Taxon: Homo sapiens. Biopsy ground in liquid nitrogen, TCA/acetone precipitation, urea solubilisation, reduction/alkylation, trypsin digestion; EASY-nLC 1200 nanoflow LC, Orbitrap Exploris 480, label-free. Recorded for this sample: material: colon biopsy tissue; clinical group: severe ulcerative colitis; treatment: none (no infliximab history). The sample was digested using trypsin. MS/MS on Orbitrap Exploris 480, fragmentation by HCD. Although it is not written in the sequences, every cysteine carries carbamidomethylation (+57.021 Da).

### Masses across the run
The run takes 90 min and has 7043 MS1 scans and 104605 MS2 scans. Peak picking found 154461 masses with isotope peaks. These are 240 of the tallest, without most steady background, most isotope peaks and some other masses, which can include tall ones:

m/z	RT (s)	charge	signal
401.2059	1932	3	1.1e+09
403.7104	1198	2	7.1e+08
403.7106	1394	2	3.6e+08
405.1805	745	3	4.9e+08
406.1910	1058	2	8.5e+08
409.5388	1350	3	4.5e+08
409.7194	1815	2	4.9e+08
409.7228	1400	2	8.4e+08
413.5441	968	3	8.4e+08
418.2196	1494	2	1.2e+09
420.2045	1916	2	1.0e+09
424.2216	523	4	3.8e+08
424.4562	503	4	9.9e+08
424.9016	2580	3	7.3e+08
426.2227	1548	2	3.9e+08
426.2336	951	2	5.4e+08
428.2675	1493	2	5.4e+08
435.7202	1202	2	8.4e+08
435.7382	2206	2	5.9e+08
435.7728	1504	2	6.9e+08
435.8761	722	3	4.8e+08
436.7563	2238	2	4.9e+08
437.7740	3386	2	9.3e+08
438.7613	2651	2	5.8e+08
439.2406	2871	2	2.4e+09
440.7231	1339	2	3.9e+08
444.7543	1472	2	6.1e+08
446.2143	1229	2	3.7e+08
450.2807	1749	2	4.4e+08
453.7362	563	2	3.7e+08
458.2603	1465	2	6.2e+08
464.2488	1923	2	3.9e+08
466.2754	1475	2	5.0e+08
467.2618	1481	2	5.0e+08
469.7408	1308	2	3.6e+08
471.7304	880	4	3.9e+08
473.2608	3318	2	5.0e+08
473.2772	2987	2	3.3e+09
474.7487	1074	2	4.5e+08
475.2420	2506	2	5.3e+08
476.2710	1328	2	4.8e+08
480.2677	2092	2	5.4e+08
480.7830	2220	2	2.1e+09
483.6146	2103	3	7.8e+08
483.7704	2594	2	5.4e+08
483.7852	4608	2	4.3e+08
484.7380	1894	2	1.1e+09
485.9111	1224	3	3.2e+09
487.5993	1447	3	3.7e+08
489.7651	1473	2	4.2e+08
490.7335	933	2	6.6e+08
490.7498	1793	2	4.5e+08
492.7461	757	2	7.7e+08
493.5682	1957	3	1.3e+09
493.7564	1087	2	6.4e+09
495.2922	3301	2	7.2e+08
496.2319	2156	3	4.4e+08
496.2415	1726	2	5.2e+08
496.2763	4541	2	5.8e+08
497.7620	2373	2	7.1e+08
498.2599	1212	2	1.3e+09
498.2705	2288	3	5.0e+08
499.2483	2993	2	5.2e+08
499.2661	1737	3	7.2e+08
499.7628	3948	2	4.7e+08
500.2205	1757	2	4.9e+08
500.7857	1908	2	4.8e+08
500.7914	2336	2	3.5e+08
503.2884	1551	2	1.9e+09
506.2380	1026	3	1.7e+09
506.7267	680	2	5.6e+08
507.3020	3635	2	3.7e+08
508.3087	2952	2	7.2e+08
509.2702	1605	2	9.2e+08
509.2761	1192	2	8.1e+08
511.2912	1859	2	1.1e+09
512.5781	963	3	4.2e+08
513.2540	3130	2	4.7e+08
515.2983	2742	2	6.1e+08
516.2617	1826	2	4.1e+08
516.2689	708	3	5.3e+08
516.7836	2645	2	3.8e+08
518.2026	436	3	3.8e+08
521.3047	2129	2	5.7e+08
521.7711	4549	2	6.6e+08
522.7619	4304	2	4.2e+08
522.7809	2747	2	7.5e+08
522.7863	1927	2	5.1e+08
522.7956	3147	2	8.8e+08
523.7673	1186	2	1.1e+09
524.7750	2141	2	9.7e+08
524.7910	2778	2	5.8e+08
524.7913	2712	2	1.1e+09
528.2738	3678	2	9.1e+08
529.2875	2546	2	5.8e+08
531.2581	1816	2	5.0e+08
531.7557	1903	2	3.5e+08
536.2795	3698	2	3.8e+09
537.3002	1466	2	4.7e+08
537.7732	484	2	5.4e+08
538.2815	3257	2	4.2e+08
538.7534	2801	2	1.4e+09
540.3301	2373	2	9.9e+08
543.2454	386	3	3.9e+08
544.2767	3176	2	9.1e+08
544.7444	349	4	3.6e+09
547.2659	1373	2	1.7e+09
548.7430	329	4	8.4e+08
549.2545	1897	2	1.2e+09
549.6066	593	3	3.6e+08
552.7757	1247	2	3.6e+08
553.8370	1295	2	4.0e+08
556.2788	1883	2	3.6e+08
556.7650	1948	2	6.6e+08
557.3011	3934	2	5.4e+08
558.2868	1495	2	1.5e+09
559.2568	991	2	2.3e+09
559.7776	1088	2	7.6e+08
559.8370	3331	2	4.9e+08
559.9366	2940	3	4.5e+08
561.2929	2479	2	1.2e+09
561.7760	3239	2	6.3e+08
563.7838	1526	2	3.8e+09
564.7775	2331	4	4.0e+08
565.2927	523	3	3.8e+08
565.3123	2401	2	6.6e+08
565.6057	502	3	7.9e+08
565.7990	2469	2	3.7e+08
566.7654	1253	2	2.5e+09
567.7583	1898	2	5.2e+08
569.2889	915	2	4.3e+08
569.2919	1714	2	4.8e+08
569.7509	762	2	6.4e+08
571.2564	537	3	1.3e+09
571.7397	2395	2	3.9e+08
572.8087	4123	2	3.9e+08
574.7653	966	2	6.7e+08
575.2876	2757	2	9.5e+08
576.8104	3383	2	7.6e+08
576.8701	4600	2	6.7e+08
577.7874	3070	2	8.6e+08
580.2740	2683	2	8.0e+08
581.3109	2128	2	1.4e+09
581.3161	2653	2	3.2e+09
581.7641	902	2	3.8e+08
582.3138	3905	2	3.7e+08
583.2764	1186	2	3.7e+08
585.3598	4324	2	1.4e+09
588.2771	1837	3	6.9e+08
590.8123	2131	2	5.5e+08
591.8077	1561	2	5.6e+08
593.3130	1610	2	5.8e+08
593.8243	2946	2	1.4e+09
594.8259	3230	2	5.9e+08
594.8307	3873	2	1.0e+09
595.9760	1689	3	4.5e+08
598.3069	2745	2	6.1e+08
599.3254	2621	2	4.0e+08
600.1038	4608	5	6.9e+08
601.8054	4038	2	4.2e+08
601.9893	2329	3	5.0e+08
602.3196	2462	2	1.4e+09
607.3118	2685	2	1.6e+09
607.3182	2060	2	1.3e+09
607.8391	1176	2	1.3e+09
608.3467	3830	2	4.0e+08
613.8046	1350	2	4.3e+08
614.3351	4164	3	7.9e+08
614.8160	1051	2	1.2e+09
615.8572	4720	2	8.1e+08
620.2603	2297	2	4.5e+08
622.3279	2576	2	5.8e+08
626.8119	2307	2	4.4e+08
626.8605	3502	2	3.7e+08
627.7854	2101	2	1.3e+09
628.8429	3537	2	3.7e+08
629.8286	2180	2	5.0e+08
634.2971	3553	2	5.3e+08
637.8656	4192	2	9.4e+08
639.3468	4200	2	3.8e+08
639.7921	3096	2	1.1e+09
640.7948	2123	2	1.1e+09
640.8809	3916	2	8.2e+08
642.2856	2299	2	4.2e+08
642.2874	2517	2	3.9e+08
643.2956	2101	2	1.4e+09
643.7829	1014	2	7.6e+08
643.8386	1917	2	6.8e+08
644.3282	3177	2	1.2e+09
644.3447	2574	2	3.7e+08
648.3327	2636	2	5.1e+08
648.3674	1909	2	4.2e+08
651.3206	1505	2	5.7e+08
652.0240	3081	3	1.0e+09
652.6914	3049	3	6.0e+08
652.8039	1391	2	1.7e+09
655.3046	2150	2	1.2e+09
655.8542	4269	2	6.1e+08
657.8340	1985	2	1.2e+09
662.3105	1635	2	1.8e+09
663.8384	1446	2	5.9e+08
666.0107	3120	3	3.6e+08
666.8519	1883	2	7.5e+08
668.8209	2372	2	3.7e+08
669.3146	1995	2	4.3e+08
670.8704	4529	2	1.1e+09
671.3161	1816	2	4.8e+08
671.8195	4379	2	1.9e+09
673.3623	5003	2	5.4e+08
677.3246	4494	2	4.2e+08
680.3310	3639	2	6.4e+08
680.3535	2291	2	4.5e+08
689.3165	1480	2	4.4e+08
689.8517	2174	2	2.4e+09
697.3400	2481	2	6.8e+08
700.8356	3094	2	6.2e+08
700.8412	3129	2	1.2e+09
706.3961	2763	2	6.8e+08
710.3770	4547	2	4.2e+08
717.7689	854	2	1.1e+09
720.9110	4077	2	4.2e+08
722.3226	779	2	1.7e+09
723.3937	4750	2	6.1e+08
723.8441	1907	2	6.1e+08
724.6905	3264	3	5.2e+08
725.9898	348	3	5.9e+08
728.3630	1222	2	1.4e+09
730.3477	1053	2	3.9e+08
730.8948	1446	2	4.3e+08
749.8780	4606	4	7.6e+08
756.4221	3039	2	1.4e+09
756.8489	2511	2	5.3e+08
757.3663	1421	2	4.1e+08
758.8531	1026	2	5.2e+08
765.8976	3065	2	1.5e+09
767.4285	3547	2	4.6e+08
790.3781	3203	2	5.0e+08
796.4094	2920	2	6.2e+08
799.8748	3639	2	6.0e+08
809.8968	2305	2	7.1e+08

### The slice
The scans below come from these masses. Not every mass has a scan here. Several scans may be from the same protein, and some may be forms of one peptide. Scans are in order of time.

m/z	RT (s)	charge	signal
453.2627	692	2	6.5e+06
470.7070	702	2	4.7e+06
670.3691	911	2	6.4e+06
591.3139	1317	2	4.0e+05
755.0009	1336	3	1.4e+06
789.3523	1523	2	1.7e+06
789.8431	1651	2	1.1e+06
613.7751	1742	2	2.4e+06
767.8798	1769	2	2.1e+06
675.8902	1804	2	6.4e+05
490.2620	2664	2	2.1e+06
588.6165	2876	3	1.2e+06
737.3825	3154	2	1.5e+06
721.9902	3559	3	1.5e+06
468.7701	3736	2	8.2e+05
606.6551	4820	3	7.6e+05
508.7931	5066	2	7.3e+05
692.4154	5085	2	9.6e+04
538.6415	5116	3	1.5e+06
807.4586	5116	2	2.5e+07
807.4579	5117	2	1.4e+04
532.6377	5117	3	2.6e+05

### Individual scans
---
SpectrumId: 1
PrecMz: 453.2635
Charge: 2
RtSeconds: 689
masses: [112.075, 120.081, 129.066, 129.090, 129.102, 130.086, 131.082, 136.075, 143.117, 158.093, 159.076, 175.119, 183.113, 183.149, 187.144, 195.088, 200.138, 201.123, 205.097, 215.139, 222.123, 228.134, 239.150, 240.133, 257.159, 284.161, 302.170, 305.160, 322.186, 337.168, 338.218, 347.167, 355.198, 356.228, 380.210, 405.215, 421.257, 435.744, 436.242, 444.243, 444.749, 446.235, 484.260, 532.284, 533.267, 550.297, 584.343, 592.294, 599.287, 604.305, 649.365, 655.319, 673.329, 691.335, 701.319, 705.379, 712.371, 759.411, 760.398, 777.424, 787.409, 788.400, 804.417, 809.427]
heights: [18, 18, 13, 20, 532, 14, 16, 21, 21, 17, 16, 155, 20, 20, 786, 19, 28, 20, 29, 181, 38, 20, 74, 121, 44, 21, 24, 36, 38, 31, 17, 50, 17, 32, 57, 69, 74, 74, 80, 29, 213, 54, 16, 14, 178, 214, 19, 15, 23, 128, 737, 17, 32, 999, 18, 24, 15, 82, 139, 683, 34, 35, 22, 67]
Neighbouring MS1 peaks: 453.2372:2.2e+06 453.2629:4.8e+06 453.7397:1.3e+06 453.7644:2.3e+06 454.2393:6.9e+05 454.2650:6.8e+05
Top hit: KQVEVFR (prob. 0.99)
Assignments:
  649.365 y5
  777.424 y6
  550.297 y4
  444.749 precursor-NH3++
  533.267 y4-NH3
  175.119 y1
  760.398 y6-NH3
  240.133 b2-NH3
  759.411 y6-H2O
  421.257 y3
  239.150 b2-H2O
  380.210 y6-H2O++
  257.159 b2
  322.186 y2
  305.160 y2-NH3
  356.228 b3
  200.138 int QV-CO
  284.161 b5-NH3++
  228.134 int QV
  584.343 b5
  120.081 imm. F
  158.093 y1-NH3
  338.218 b3-H2O
  532.284 y4-H2O

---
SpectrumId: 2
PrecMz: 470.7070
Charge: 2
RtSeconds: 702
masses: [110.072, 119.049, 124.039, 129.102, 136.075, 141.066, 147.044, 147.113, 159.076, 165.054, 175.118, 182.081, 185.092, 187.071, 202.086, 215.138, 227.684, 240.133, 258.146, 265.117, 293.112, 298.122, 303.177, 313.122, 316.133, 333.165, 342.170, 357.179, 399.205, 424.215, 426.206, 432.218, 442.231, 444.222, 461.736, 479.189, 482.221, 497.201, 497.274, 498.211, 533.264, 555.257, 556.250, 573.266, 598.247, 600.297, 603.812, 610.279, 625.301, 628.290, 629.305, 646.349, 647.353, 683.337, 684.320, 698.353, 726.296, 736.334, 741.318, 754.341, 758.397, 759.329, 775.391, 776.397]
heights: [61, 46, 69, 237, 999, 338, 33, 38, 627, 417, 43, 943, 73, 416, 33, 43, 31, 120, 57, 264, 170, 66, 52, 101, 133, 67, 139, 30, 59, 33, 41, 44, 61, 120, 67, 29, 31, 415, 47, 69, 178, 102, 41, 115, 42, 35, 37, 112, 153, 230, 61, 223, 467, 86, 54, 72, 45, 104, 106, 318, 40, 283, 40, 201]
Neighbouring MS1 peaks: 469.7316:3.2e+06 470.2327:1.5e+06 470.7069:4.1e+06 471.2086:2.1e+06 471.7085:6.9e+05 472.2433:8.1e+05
Top hit: GEEKPSMY (prob. 0.98)
Assignments:
  136.075 imm. Y
  182.081 y1
  159.076 a2
  187.071 b2
  497.201 y4
  754.341 y6
  759.329 b7
  628.290 b6
  625.301 y5
  316.133 int PSM
  444.222 int KPSM
  240.133 int EK-H2O
  610.279 b6-H2O
  741.318 b7-H2O
  736.334 y6-H2O
  313.122 y2
  185.092 int PS
  298.122 int PSM-H2O
  442.231 int EKPS
  258.146 int EK
  600.297 a6
  479.189 y4-H2O
Further peaks fit a co-eluting peptide: YEITEQR, 2+, precursor 469.73. Ions: y1 175.118, b2 293.112, y2 303.177, y3 432.218, y4 533.264, y5 646.349, y6 775.391

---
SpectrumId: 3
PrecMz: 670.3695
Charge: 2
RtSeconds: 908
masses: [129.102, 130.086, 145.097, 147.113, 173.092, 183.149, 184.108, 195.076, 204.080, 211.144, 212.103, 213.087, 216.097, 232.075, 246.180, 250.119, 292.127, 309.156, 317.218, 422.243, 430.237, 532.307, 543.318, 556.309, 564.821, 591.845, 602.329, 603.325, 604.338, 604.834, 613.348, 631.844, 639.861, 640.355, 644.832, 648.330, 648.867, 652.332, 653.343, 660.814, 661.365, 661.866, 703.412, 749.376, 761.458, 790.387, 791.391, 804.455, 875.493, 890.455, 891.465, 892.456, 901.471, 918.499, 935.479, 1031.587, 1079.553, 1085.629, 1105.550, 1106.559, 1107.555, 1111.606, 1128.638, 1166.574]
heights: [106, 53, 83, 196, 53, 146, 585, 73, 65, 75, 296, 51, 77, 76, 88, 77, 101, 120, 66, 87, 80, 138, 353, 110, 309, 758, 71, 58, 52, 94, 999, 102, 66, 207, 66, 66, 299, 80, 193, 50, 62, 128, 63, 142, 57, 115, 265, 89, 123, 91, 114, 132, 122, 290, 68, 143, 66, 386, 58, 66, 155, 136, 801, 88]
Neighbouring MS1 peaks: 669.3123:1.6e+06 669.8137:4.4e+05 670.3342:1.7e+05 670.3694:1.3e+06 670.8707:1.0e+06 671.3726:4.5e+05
Top hit: NPPINTK(carb)SQAVK (prob. 0.90)
Assignments:
  613.348 y11++
  1128.638 y10
  184.108 a2
  564.821 y10++
  212.103 b2
  918.499 y8
  147.113 y1
  183.149 int PI-CO
  1031.587 y9
  532.307 y5
  1111.606 y10-NH3
  901.471 y8-NH3
  309.156 b3
  556.309 y10-NH3++
  129.102 y1-H2O
  292.127 b3-NH3
  604.834 y11-NH3++
  804.455 y7
  246.180 y2
  422.243 b4
  216.097 int NT
  211.144 int PI
  195.076 b2-NH3
  317.218 y3
  703.412 y6
  661.365 precursor-H2O++
  130.086 y1-NH3
  604.338 y11-H2O++

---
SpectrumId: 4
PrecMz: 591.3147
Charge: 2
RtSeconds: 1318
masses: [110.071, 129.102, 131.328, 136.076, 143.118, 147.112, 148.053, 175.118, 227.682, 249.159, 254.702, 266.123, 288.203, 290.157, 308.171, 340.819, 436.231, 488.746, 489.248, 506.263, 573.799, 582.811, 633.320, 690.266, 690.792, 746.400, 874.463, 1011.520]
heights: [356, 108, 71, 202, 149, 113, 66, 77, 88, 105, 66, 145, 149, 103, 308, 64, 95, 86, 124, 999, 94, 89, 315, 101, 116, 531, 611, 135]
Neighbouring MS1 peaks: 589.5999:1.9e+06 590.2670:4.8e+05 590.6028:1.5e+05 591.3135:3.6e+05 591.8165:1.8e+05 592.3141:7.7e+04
Top hit: AVHQLSEELR (prob. 0.99)
Assignments:
  506.263 y8++
  874.463 y7
  746.400 y6
  110.071 imm. H
  633.320 y5
  308.171 b3
  143.118 a2
  288.203 y2
  266.123 int HQ
  1011.520 y8
  290.157 b3-H2O
  436.231 b4
  582.811 precursor-NH3++
  175.118 y1

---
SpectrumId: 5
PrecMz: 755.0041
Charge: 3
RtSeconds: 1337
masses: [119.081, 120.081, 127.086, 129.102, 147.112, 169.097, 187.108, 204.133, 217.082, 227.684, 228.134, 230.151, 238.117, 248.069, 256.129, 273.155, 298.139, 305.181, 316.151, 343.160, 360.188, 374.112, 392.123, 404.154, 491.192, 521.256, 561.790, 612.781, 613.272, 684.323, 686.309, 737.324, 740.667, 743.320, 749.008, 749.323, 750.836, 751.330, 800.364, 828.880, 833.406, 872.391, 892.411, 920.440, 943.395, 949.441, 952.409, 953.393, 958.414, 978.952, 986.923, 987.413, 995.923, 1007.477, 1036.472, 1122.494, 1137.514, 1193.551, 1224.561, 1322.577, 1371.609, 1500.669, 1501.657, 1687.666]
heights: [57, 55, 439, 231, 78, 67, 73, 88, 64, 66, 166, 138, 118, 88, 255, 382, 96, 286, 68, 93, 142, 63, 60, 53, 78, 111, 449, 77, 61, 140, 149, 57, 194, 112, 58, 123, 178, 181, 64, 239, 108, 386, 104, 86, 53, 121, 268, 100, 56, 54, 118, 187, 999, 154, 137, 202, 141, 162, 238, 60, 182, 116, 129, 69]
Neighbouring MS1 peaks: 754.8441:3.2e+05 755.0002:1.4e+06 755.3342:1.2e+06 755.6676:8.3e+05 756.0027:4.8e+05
Top hit: TK(carb)SCSGVEFSTSGHAYTDTGK (prob. 0.90)
Assignments:
  995.923 y19++
  872.391 y17++
  273.155 b2
  305.181 y3
  952.409 y18++
  256.129 b2-NH3
  828.880 y16++
  1224.561 y12
  129.102 y1-H2O
  987.413 y19-NH3++
  1371.609 b13
  750.836 y14++
  686.309 b13++
  360.188 b3
  1137.514 y11
  684.323 y6
  1036.472 y10
  749.323 precursor-NH3+++
  949.441 y9
  986.923 y19-H2O++
  1500.669 y14
  521.256 y5
  892.411 y8
  343.160 b3-NH3
  248.069 int SC
  204.133 y2
  147.112 y1
  612.781 y12++
  187.108 y2-NH3
  217.082 int TD
  800.364 y15++
  392.123 int SCSG
  749.008 precursor-H2O+++
  120.081 imm. F
  943.395 y18-H2O++

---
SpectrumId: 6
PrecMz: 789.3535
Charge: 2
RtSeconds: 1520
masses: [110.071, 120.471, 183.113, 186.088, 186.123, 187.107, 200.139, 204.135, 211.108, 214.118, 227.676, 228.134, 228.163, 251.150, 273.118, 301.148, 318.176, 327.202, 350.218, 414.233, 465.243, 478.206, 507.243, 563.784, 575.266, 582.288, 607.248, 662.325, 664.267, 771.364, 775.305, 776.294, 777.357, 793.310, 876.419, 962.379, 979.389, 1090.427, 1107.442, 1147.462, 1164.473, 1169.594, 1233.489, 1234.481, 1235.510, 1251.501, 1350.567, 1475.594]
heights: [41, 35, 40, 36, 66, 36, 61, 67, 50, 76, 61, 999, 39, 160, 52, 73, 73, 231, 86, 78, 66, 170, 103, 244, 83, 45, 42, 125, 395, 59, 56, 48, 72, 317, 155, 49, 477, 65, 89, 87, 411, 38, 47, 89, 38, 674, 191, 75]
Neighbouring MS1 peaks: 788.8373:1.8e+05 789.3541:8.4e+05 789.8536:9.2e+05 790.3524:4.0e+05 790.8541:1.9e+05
Top hit: INVSGQWEGECNGK (prob. 0.99)
Assignments:
  228.134 b2
  1251.501 y11
  979.389 y8
  1164.473 y10
  664.267 y6
  793.310 y7
  327.202 b3
  1350.567 y12
  478.206 y4
  1234.481 y11-NH3
  1107.442 y9
  414.233 b4
  214.118 int NV
  301.148 y3-NH3
  318.176 y3
  204.135 y2
  186.123 y2-H2O
  1090.427 y9-NH3
  200.139 a2
  775.305 y7-H2O
  273.118 int SGQ
  211.108 b2-NH3
  1233.489 y11-H2O
  582.288 b6-NH3
  607.248 y5
  187.107 y2-NH3
  186.088 int GQ

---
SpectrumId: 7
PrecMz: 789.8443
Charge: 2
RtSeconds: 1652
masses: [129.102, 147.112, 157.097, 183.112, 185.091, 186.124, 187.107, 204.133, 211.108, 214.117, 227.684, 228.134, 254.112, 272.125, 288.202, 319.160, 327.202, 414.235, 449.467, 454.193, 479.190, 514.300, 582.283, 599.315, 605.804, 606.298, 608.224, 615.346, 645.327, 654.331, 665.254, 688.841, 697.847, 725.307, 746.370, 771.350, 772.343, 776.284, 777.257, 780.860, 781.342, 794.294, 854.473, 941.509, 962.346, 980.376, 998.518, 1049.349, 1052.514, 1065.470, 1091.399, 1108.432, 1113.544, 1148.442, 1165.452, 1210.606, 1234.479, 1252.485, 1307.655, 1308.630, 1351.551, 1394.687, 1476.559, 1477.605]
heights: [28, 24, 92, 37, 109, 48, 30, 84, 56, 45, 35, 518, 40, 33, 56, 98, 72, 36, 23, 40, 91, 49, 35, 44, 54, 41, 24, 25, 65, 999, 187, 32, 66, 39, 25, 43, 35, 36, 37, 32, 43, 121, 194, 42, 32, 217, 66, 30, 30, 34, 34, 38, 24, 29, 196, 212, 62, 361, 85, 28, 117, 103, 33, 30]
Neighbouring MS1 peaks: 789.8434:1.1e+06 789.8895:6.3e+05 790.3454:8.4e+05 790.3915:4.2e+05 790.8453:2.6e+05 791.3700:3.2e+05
Against scan 6, this peptide measures about 0.98 Da heavier. Shared peaks include scan 6's b2, b3, b4 and y2. Shifted by that mass: scan 6's y3 to 319.160, y4 to 479.190, y6 to 665.254, y7 to 794.294, y8 to 980.376.
Top hit: INVSGQWEGECN(deam)GK (prob. 0.99)
Assignments:
  228.134 b2
  1252.485 y11
  980.376 y8
  1165.452 y10
  665.254 y6
  794.294 y7
  1351.551 y12
  319.160 y3
  479.190 y4
  204.133 y2
  327.202 b3
  1234.479 y11-H2O
  211.108 b2-NH3
  186.124 y2-H2O
  214.117 int NV
  599.315 b6
  1108.432 y9
  776.284 y7-H2O
  414.235 b4
  582.283 b6-NH3
  1091.399 y9-NH3
  187.107 y2-NH3
  129.102 y1-H2O
  147.112 y1

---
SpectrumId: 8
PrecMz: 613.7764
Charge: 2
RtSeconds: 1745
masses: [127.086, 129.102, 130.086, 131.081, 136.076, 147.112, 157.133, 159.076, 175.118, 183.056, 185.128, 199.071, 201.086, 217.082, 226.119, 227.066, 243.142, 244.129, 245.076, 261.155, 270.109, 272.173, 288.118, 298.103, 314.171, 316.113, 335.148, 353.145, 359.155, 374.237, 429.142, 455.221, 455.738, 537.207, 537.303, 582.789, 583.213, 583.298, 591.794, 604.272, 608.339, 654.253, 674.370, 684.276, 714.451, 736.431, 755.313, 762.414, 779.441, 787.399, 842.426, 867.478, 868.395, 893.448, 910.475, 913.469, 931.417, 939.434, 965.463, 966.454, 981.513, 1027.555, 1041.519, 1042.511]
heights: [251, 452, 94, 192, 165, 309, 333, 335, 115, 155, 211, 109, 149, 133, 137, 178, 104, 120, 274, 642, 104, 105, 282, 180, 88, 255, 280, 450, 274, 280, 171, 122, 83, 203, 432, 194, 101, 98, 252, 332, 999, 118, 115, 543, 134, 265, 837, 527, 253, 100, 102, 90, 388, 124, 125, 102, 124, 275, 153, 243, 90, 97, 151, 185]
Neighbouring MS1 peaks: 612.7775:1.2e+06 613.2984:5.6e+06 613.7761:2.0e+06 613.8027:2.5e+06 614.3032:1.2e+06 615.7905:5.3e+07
Top hit: SAEALAFSDCR (prob. 0.99)
Assignments:
  755.313 y6
  684.276 y5
  868.395 y7
  159.076 b2
  288.118 b3
  335.148 y2
  939.434 y8
  359.155 b4
  537.207 y4
  131.081 a2
  175.118 y1
  270.109 b3-H2O
  314.171 int EAL

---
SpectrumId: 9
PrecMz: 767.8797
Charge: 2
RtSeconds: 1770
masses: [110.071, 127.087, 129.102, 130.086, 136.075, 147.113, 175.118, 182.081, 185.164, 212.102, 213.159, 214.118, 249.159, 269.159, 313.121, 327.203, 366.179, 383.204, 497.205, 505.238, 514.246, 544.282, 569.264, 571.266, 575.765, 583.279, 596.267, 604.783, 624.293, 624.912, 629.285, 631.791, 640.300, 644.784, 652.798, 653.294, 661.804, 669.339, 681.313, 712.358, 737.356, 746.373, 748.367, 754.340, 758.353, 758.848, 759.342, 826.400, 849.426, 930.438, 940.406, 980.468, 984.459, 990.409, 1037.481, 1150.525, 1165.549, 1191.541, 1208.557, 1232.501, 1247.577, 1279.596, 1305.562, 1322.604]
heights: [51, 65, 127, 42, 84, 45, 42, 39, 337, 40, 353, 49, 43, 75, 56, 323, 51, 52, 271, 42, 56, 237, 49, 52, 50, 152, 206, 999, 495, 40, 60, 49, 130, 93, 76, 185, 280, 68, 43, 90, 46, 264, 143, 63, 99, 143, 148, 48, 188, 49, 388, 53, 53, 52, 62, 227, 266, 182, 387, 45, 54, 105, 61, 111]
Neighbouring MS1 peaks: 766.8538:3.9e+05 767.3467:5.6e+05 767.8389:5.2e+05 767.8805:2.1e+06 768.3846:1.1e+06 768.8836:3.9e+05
Relative to scan 2, the neutral mass is about 594.35 Da heavier. Shared peaks include scan 2's y1, y2, y4 and y6.
Top hit: IVNPK(carb)GEEKPSMY (prob. 0.90)
Assignments:
  604.783 y10++
  940.406 y8
  1208.557 y10
  213.159 b2
  185.164 a2
  327.203 b3
  661.804 y11++
  497.205 y4
  596.267 y10-NH3++
  653.294 y11-NH3++
  1191.541 y10-NH3
  1322.604 y11
  712.358 int PK(carb)GEEK
  136.075 imm. Y
  652.798 y11-H2O++
  269.159 int PK(carb)
  754.340 y6
  313.121 y2
  383.204 int NPK(carb)
  214.118 int VN
  212.102 int NP
  182.081 y1

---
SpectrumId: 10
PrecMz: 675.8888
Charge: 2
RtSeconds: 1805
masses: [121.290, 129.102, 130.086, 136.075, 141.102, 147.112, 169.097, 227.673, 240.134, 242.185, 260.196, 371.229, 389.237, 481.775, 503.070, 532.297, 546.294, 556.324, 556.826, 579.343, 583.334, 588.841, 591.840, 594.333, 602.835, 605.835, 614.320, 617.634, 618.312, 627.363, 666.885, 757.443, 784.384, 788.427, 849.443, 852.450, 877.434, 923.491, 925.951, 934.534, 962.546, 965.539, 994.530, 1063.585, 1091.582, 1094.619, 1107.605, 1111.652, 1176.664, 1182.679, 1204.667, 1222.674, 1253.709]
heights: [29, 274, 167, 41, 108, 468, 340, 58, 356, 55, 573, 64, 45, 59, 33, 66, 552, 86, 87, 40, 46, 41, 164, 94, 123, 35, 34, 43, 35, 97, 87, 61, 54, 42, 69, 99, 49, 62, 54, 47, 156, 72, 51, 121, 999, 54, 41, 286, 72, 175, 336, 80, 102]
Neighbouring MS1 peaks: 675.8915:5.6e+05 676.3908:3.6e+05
Top hit: PAAPTRPSALELK (prob. 0.99)
Assignments:
  1091.582 b11
  260.196 y2
  546.294 b11++
  147.112 y1
  240.134 b3
  169.097 b2
  1204.667 b12
  1111.652 y10
  129.102 y1-H2O
  1182.679 y11
  130.086 y1-NH3
  591.840 y11++
  962.546 b10
  602.835 b12++
  1063.585 a11
  141.102 a2
  1253.709 y12
  627.363 y12++
  594.333 b6
  556.826 y10++ 13C
  666.885 precursor-H2O++
  556.324 y10++
  1176.664 a12
  371.229 y3-H2O
  757.443 y7
  481.775 b10++
  242.185 y2-H2O
  1094.619 y10-NH3
  583.334 y11-NH3++
  389.237 y3

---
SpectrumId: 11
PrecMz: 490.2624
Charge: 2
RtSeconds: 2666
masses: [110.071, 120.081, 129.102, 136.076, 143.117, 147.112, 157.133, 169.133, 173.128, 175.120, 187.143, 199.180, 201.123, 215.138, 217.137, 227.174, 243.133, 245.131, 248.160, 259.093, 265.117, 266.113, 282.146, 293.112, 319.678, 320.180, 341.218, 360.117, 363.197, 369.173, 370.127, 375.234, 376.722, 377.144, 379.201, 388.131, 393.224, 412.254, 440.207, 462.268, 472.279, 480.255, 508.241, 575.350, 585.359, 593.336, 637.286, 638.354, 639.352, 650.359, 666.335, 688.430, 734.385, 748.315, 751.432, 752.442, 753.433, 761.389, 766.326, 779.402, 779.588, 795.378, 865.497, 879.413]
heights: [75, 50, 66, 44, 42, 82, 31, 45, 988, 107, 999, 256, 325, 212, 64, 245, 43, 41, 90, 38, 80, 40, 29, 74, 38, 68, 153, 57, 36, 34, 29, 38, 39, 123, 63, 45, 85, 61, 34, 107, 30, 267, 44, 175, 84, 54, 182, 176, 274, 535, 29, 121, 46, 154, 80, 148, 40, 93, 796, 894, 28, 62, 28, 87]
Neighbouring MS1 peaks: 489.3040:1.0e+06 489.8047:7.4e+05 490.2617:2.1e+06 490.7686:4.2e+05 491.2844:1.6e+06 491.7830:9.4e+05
Top hit: SLEGLSAFR (prob. 0.99)
Assignments:
  173.128 a2
  779.402 y7
  650.359 y6
  201.123 b2
  480.255 y4
  175.120 y1
  761.389 y7-H2O
  393.224 y3
  593.336 y5
  120.081 imm. F
  369.173 b4-H2O

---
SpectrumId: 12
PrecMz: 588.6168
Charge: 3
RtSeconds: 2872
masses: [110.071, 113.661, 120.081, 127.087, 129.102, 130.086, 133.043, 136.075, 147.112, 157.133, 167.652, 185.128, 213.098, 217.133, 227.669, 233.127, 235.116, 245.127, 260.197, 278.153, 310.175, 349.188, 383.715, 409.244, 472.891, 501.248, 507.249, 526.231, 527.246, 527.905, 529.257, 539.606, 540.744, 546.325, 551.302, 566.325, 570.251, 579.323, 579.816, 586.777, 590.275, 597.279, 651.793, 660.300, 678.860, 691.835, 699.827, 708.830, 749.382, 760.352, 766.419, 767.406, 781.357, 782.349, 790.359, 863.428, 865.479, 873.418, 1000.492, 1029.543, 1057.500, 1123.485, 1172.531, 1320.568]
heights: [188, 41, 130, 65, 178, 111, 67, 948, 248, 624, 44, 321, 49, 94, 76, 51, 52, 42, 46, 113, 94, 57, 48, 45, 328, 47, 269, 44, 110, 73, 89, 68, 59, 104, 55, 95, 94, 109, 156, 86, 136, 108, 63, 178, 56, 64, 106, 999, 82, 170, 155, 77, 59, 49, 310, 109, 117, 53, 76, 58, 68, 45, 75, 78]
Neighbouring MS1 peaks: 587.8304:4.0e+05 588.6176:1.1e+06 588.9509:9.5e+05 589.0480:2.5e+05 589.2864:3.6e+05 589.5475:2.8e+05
Top hit: AIYPFDGHNEGTLAMK (prob. 0.99)
Assignments:
  708.830 y13++
  136.075 imm. Y
  157.133 a2
  472.891 y13+++
  185.128 b2
  790.359 y14++
  147.112 y1
  110.071 imm. H
  129.102 y1-H2O
  660.300 y12++
  120.081 imm. F
  278.153 y2
  130.086 y1-NH3
  527.246 y14+++
  863.428 y8
  699.827 b13-NH3++
  217.133 int PF-CO
  529.257 y10++
  586.777 y11++
  749.382 y7
  1000.492 y9
  1172.531 y11
  1057.500 y10
  651.793 b12++
  781.357 y14-H2O++
  349.188 y3
  245.127 int PF

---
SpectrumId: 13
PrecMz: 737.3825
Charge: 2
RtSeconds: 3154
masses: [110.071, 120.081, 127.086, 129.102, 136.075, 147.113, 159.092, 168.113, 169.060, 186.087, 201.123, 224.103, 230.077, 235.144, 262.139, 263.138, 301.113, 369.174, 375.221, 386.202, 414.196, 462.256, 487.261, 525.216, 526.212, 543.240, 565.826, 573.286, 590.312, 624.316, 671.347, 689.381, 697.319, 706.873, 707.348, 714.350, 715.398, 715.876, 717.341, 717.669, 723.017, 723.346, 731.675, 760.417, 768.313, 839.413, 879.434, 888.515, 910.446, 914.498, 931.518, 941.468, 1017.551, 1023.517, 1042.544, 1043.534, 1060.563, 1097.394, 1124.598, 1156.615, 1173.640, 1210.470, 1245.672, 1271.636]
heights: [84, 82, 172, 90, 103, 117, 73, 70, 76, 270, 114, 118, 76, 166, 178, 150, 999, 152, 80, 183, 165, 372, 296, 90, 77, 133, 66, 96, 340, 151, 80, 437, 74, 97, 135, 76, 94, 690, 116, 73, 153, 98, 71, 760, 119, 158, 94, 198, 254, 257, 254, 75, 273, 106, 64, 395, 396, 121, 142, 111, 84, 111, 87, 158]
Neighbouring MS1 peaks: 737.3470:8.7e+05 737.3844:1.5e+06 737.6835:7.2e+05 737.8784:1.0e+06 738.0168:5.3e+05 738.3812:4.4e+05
Top hit: ANDIEK(carb)AVQSLDK (prob. 0.90)
Assignments:
  301.113 b3
  760.417 y7
  689.381 y6
  1060.563 y9
  1043.534 y9-NH3
  462.256 y4
  590.312 y5
  186.087 b2
  914.498 y8-NH3
  931.518 y8
  386.202 a4
  262.139 y2
  414.196 b4
  1271.636 y11-NH3
  543.240 b5
  147.113 y1
  201.123 int SL
  1156.615 y10-NH3
  573.286 y5-NH3
  129.102 y1-H2O
  1173.640 y10
  375.221 y3
  526.212 b5-NH3
  230.077 int ND
  169.060 b2-NH3
  697.319 b6-NH3
  1042.544 y9-H2O

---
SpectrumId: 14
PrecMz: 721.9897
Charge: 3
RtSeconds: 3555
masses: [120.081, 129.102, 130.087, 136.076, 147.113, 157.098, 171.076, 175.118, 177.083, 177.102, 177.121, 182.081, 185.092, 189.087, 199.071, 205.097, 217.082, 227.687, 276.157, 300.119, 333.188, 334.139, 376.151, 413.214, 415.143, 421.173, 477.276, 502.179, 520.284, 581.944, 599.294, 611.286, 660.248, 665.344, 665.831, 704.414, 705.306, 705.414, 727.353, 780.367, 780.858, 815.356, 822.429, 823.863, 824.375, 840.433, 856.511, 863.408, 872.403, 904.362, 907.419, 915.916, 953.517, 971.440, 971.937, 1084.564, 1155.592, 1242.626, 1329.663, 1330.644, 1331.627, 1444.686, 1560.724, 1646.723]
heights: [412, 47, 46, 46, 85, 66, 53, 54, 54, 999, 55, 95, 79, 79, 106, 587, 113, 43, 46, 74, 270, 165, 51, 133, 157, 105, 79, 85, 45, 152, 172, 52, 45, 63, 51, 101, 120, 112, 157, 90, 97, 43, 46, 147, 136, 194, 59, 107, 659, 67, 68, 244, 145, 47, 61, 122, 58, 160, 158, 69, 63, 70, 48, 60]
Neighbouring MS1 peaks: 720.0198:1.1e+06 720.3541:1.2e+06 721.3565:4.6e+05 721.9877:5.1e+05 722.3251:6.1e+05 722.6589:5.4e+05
Top hit: GFESPSDN(deam)SSAMLLQWHEK (prob. 0.95)
Assignments:
  177.102 a2
  872.403 y15++
  205.097 b2
  120.081 imm. F
  915.916 y16++
  840.433 y6
  599.294 y4
  334.139 b3
  1242.626 y10
  1329.663 y11
  415.143 int PSDN(deam)
  727.353 y5
  953.517 y7
  413.214 y3
  1084.564 y8
  217.082 int ES
  863.408 y15-H2O++
  199.071 int ES-H2O
  421.173 b4
  780.367 y13++
  502.179 int PSDN(deam)S
  147.113 y1
  185.092 int SP
  189.087 int ES-CO
  300.119 int PSD
  1444.686 y12
  907.419 y16-NH3++
  157.098 int SP-CO
  665.344 y11++
  971.937 y17-NH3++
  1646.723 y14
  1155.592 y9
  129.102 y1-H2O
  971.440 y17-H2O++
  822.429 y6-H2O
  276.157 y2
  130.087 y1-NH3
  815.356 y14-NH3++

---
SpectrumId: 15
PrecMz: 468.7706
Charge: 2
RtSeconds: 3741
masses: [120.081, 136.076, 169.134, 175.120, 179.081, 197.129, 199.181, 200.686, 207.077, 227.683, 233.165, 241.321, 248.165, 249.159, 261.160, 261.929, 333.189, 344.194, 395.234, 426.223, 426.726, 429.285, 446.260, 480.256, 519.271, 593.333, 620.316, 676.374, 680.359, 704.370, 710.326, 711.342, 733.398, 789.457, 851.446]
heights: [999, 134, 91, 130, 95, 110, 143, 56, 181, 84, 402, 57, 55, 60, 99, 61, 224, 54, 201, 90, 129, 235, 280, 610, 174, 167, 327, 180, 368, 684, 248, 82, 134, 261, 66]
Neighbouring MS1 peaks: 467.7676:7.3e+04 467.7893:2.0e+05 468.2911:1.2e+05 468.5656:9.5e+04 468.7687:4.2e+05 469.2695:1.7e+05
Top hit: FIT(-h2o)IFGTR (prob. 0.90)
Assignments:
  120.081 imm. F
  480.256 y4
  233.165 a2
  789.457 y7
  333.189 y3
  395.234 y7++
  676.374 y6
  593.333 y5
  175.120 y1
  197.129 int IT(-h2o)
  261.160 b2
  169.134 int IT(-h2o)-CO
  344.194 b3

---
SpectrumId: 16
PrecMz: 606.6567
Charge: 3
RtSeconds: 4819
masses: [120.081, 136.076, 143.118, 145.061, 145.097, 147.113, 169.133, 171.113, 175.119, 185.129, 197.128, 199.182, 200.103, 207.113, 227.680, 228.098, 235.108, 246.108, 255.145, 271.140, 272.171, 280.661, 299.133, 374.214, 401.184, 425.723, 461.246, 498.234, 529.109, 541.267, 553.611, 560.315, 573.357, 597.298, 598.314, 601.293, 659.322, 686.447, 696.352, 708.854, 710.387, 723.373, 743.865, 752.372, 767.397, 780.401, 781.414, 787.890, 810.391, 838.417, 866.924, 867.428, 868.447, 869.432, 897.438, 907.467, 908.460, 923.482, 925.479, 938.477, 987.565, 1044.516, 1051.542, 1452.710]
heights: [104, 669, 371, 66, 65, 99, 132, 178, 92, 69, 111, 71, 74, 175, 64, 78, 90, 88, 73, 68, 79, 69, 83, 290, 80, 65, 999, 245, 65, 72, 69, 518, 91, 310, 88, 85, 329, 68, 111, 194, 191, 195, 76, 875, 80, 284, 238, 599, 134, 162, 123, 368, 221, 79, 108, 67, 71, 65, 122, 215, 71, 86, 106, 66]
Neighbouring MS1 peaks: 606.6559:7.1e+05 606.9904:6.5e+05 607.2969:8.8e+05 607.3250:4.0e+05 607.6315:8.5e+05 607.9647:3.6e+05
Top hit: AVPVWDVLASGYVSGAAR (prob. 0.99)
Assignments:
  461.246 y5
  136.076 imm. Y
  560.315 y6
  143.118 a2
  867.428 y9
  597.298 int PVWDV
  374.214 y4
  780.401 y8
  498.234 int PVWD
  938.477 y10
  723.373 y7
  710.387 int PVWDVL
  171.113 b2
  1051.542 y11
  175.119 y1
  401.184 int VWD
  767.397 b7
  200.103 int GAA
  280.661 y6++

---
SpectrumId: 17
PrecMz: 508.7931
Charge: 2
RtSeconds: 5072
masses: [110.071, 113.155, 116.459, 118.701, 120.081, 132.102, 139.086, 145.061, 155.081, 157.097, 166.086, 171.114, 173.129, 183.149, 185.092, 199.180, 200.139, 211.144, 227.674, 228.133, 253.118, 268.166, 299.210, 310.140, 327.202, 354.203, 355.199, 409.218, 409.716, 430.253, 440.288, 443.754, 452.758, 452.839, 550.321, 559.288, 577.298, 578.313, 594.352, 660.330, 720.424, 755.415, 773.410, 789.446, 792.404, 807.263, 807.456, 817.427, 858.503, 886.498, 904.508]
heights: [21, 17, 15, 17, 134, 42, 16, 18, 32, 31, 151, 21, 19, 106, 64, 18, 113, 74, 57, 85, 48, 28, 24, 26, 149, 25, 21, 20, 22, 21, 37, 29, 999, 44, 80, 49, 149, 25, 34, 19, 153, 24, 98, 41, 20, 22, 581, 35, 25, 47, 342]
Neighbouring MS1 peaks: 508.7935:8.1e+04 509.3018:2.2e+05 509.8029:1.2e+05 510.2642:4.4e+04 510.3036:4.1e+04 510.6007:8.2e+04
Top hit: NLVLPGIGSF (prob. 0.99)
Assignments:
  166.086 y1
  577.298 y6
  327.202 b3
  120.081 imm. F
  200.139 a2
  228.133 b2
  559.288 y6-H2O
  253.118 y2
  789.446 y8
  440.288 b4
  594.352 b6
  268.166 int LPG
  310.140 y3
  299.210 a3

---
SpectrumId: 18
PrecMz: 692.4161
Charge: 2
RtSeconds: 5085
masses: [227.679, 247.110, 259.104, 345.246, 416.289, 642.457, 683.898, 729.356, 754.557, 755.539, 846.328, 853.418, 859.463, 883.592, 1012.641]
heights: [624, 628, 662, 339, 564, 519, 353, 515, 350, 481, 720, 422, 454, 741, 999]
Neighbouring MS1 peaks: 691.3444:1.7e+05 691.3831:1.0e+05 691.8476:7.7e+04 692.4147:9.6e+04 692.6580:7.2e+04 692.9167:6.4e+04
Top hit: SGNLEQLLLAVVK (prob. 0.99)
Assignments:
  1012.641 y9
  883.592 y8
  259.104 b3
  416.289 y4
  642.457 y6
  755.539 y7
  683.898 precursor-NH3++
  345.246 y3

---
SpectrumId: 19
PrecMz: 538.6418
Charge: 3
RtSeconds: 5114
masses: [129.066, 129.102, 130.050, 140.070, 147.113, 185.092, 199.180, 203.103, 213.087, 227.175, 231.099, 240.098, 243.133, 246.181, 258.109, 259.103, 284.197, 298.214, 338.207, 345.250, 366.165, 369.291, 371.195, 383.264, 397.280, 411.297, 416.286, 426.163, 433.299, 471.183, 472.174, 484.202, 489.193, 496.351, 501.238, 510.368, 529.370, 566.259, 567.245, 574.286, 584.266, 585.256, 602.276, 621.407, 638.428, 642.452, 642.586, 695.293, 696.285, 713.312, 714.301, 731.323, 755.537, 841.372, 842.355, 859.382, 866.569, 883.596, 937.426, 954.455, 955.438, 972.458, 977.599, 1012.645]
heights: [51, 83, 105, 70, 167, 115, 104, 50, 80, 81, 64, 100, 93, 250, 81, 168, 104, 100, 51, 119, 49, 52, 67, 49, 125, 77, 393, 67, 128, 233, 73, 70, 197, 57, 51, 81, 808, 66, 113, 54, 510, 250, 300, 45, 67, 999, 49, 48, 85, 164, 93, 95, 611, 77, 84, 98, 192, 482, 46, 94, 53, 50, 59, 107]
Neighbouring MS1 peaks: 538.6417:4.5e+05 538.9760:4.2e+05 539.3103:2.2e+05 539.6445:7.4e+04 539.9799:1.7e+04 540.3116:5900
Relative to scan 18, this peptide measures about 230.09 Da heavier. Recurring here: scan 18's y3, y4, y6, y7, y8 and y9. Shifted by that mass: scan 18's b3 to 489.193 (b5 here).
Top hit: ETSGNLEQLLLAVVK (prob. 0.99)
Assignments:
  642.452 y6
  529.370 y5
  755.537 y7
  584.266 b6-H2O
  883.596 y8
  416.286 y4
  602.276 b6
  585.256 b6-NH3
  246.181 y2
  471.183 b5-H2O
  489.193 b5
  866.569 y8-NH3
  259.103 int SGN
  147.113 y1
  713.312 b7-H2O
  397.280 int LLAV
  345.250 y3
  1012.645 y9
  199.180 int LL-CO
  284.197 int LAV
  298.214 int LLA
  240.098 int EQ-H2O
  859.382 b8
  731.323 b7
  954.455 b9-H2O
  243.133 int LE
  714.301 b7-NH3
  842.355 b8-NH3
  129.102 y1-H2O
  227.175 int LL
  258.109 int EQ
  213.087 b2-H2O
  411.297 int LLLA
  841.372 b8-H2O
  231.099 b2
  574.286 a6
  955.438 b9-NH3
  972.458 b9
  203.103 a2
  383.264 int LAVV

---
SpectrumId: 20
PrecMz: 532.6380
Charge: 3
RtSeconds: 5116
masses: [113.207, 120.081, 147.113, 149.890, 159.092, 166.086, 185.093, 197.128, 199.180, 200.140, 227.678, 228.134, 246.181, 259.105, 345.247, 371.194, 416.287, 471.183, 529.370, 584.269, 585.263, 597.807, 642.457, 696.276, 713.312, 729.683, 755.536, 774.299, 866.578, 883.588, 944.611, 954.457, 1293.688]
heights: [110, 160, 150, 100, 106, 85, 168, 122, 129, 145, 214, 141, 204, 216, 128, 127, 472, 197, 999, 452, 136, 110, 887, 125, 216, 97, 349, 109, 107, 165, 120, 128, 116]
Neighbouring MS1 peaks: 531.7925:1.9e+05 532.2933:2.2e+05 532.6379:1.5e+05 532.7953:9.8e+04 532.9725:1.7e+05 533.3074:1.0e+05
Against scan 19, this peptide measures about 18.01 Da lighter. Recurring here: scan 19's y1, y2, y3, y4, y5, y6, y7 and y8. Shifted by that mass: scan 19's b5 to 471.183, b6 to 584.269, b7 to 713.312, b9 to 954.457.
Top hit: (pyro)-ETSGNLEQLLLAVVK (prob. 0.70)
Assignments:
  529.370 y5
  642.457 y6
  416.287 y4
  584.269 b6
  755.536 y7
  713.312 b7
  259.105 int SGN
  246.181 y2
  471.183 b5
  185.093 a2
  883.588 y8
  147.113 y1
  200.140 int NL-CO
  228.134 int NL
  954.457 b9
  345.247 y3
  371.194 int LEQ
  696.276 b7-NH3
  866.578 y8-NH3

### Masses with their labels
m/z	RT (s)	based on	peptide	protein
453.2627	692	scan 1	KQVEVFR	PSME2
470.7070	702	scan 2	GEEKPSMY	PSME2
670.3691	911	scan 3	NPPINTK(carb)SQAVK	ARPC5
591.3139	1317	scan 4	AVHQLSEELR	EPPK1
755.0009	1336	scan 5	TK(carb)SCSGVEFSTSGHAYTDTGK	VDAC3
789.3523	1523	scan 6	INVSGQWEGECNGK	CRK
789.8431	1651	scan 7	INVSGQWEGECN(deam)GK	CRK
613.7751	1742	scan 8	SAEALAFSDCR	IRF4
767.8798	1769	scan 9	IVNPK(carb)GEEKPSMY	PSME2
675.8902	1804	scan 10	PAAPTRPSALELK	FMNL1
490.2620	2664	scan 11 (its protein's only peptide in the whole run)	SLEGLSAFR	LRMDA (rests on one peptide)
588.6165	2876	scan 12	AIYPFDGHNEGTLAMK	FNBP1L
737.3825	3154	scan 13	ANDIEK(carb)AVQSLDK	ARPC5
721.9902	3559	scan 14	GFESPSDN(deam)SSAMLLQWHEK	ARPC5
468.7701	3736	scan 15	FIT(-h2o)IFGTR	ANXA5
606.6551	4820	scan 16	AVPVWDVLASGYVSGAAR	EPPK1
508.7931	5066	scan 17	NLVLPGIGSF	NAE1
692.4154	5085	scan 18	SGNLEQLLLAVVK	ANXA5
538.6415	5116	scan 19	ETSGNLEQLLLAVVK	ANXA5
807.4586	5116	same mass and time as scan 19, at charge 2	ETSGNLEQLLLAVVK	ANXA5
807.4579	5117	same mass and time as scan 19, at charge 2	ETSGNLEQLLLAVVK	ANXA5
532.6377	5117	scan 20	(pyro)-ETSGNLEQLLLAVVK (uncertain)	ANXA5, if the peptide is right

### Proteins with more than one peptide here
- Scans 1, 2 and 9: 3 peptides of Proteasome activator complex subunit 2 (PSME2, Q9UL46). These scans cover residues 15-21 and 227-239 of its 239 residues.
- Scans 3, 13 and 14: 3 peptides of Actin-related protein 2/3 complex subunit 5 (ARPC5, O15511). These scans cover residues 61-72, 88-100 and 113-131 of its 151 residues.
- Scans 4 and 16: 2 peptides of Epiplakin (EPPK1, P58107). These scans cover residues 2423-2432 and 4670-4687 of its 5088 residues.
- Scans 15, 18 and 19: 3 peptides of Annexin A5 (ANXA5, P08758). These scans cover residues 194-201 and 228-242 of its 320 residues. Scan 20 may belong here too.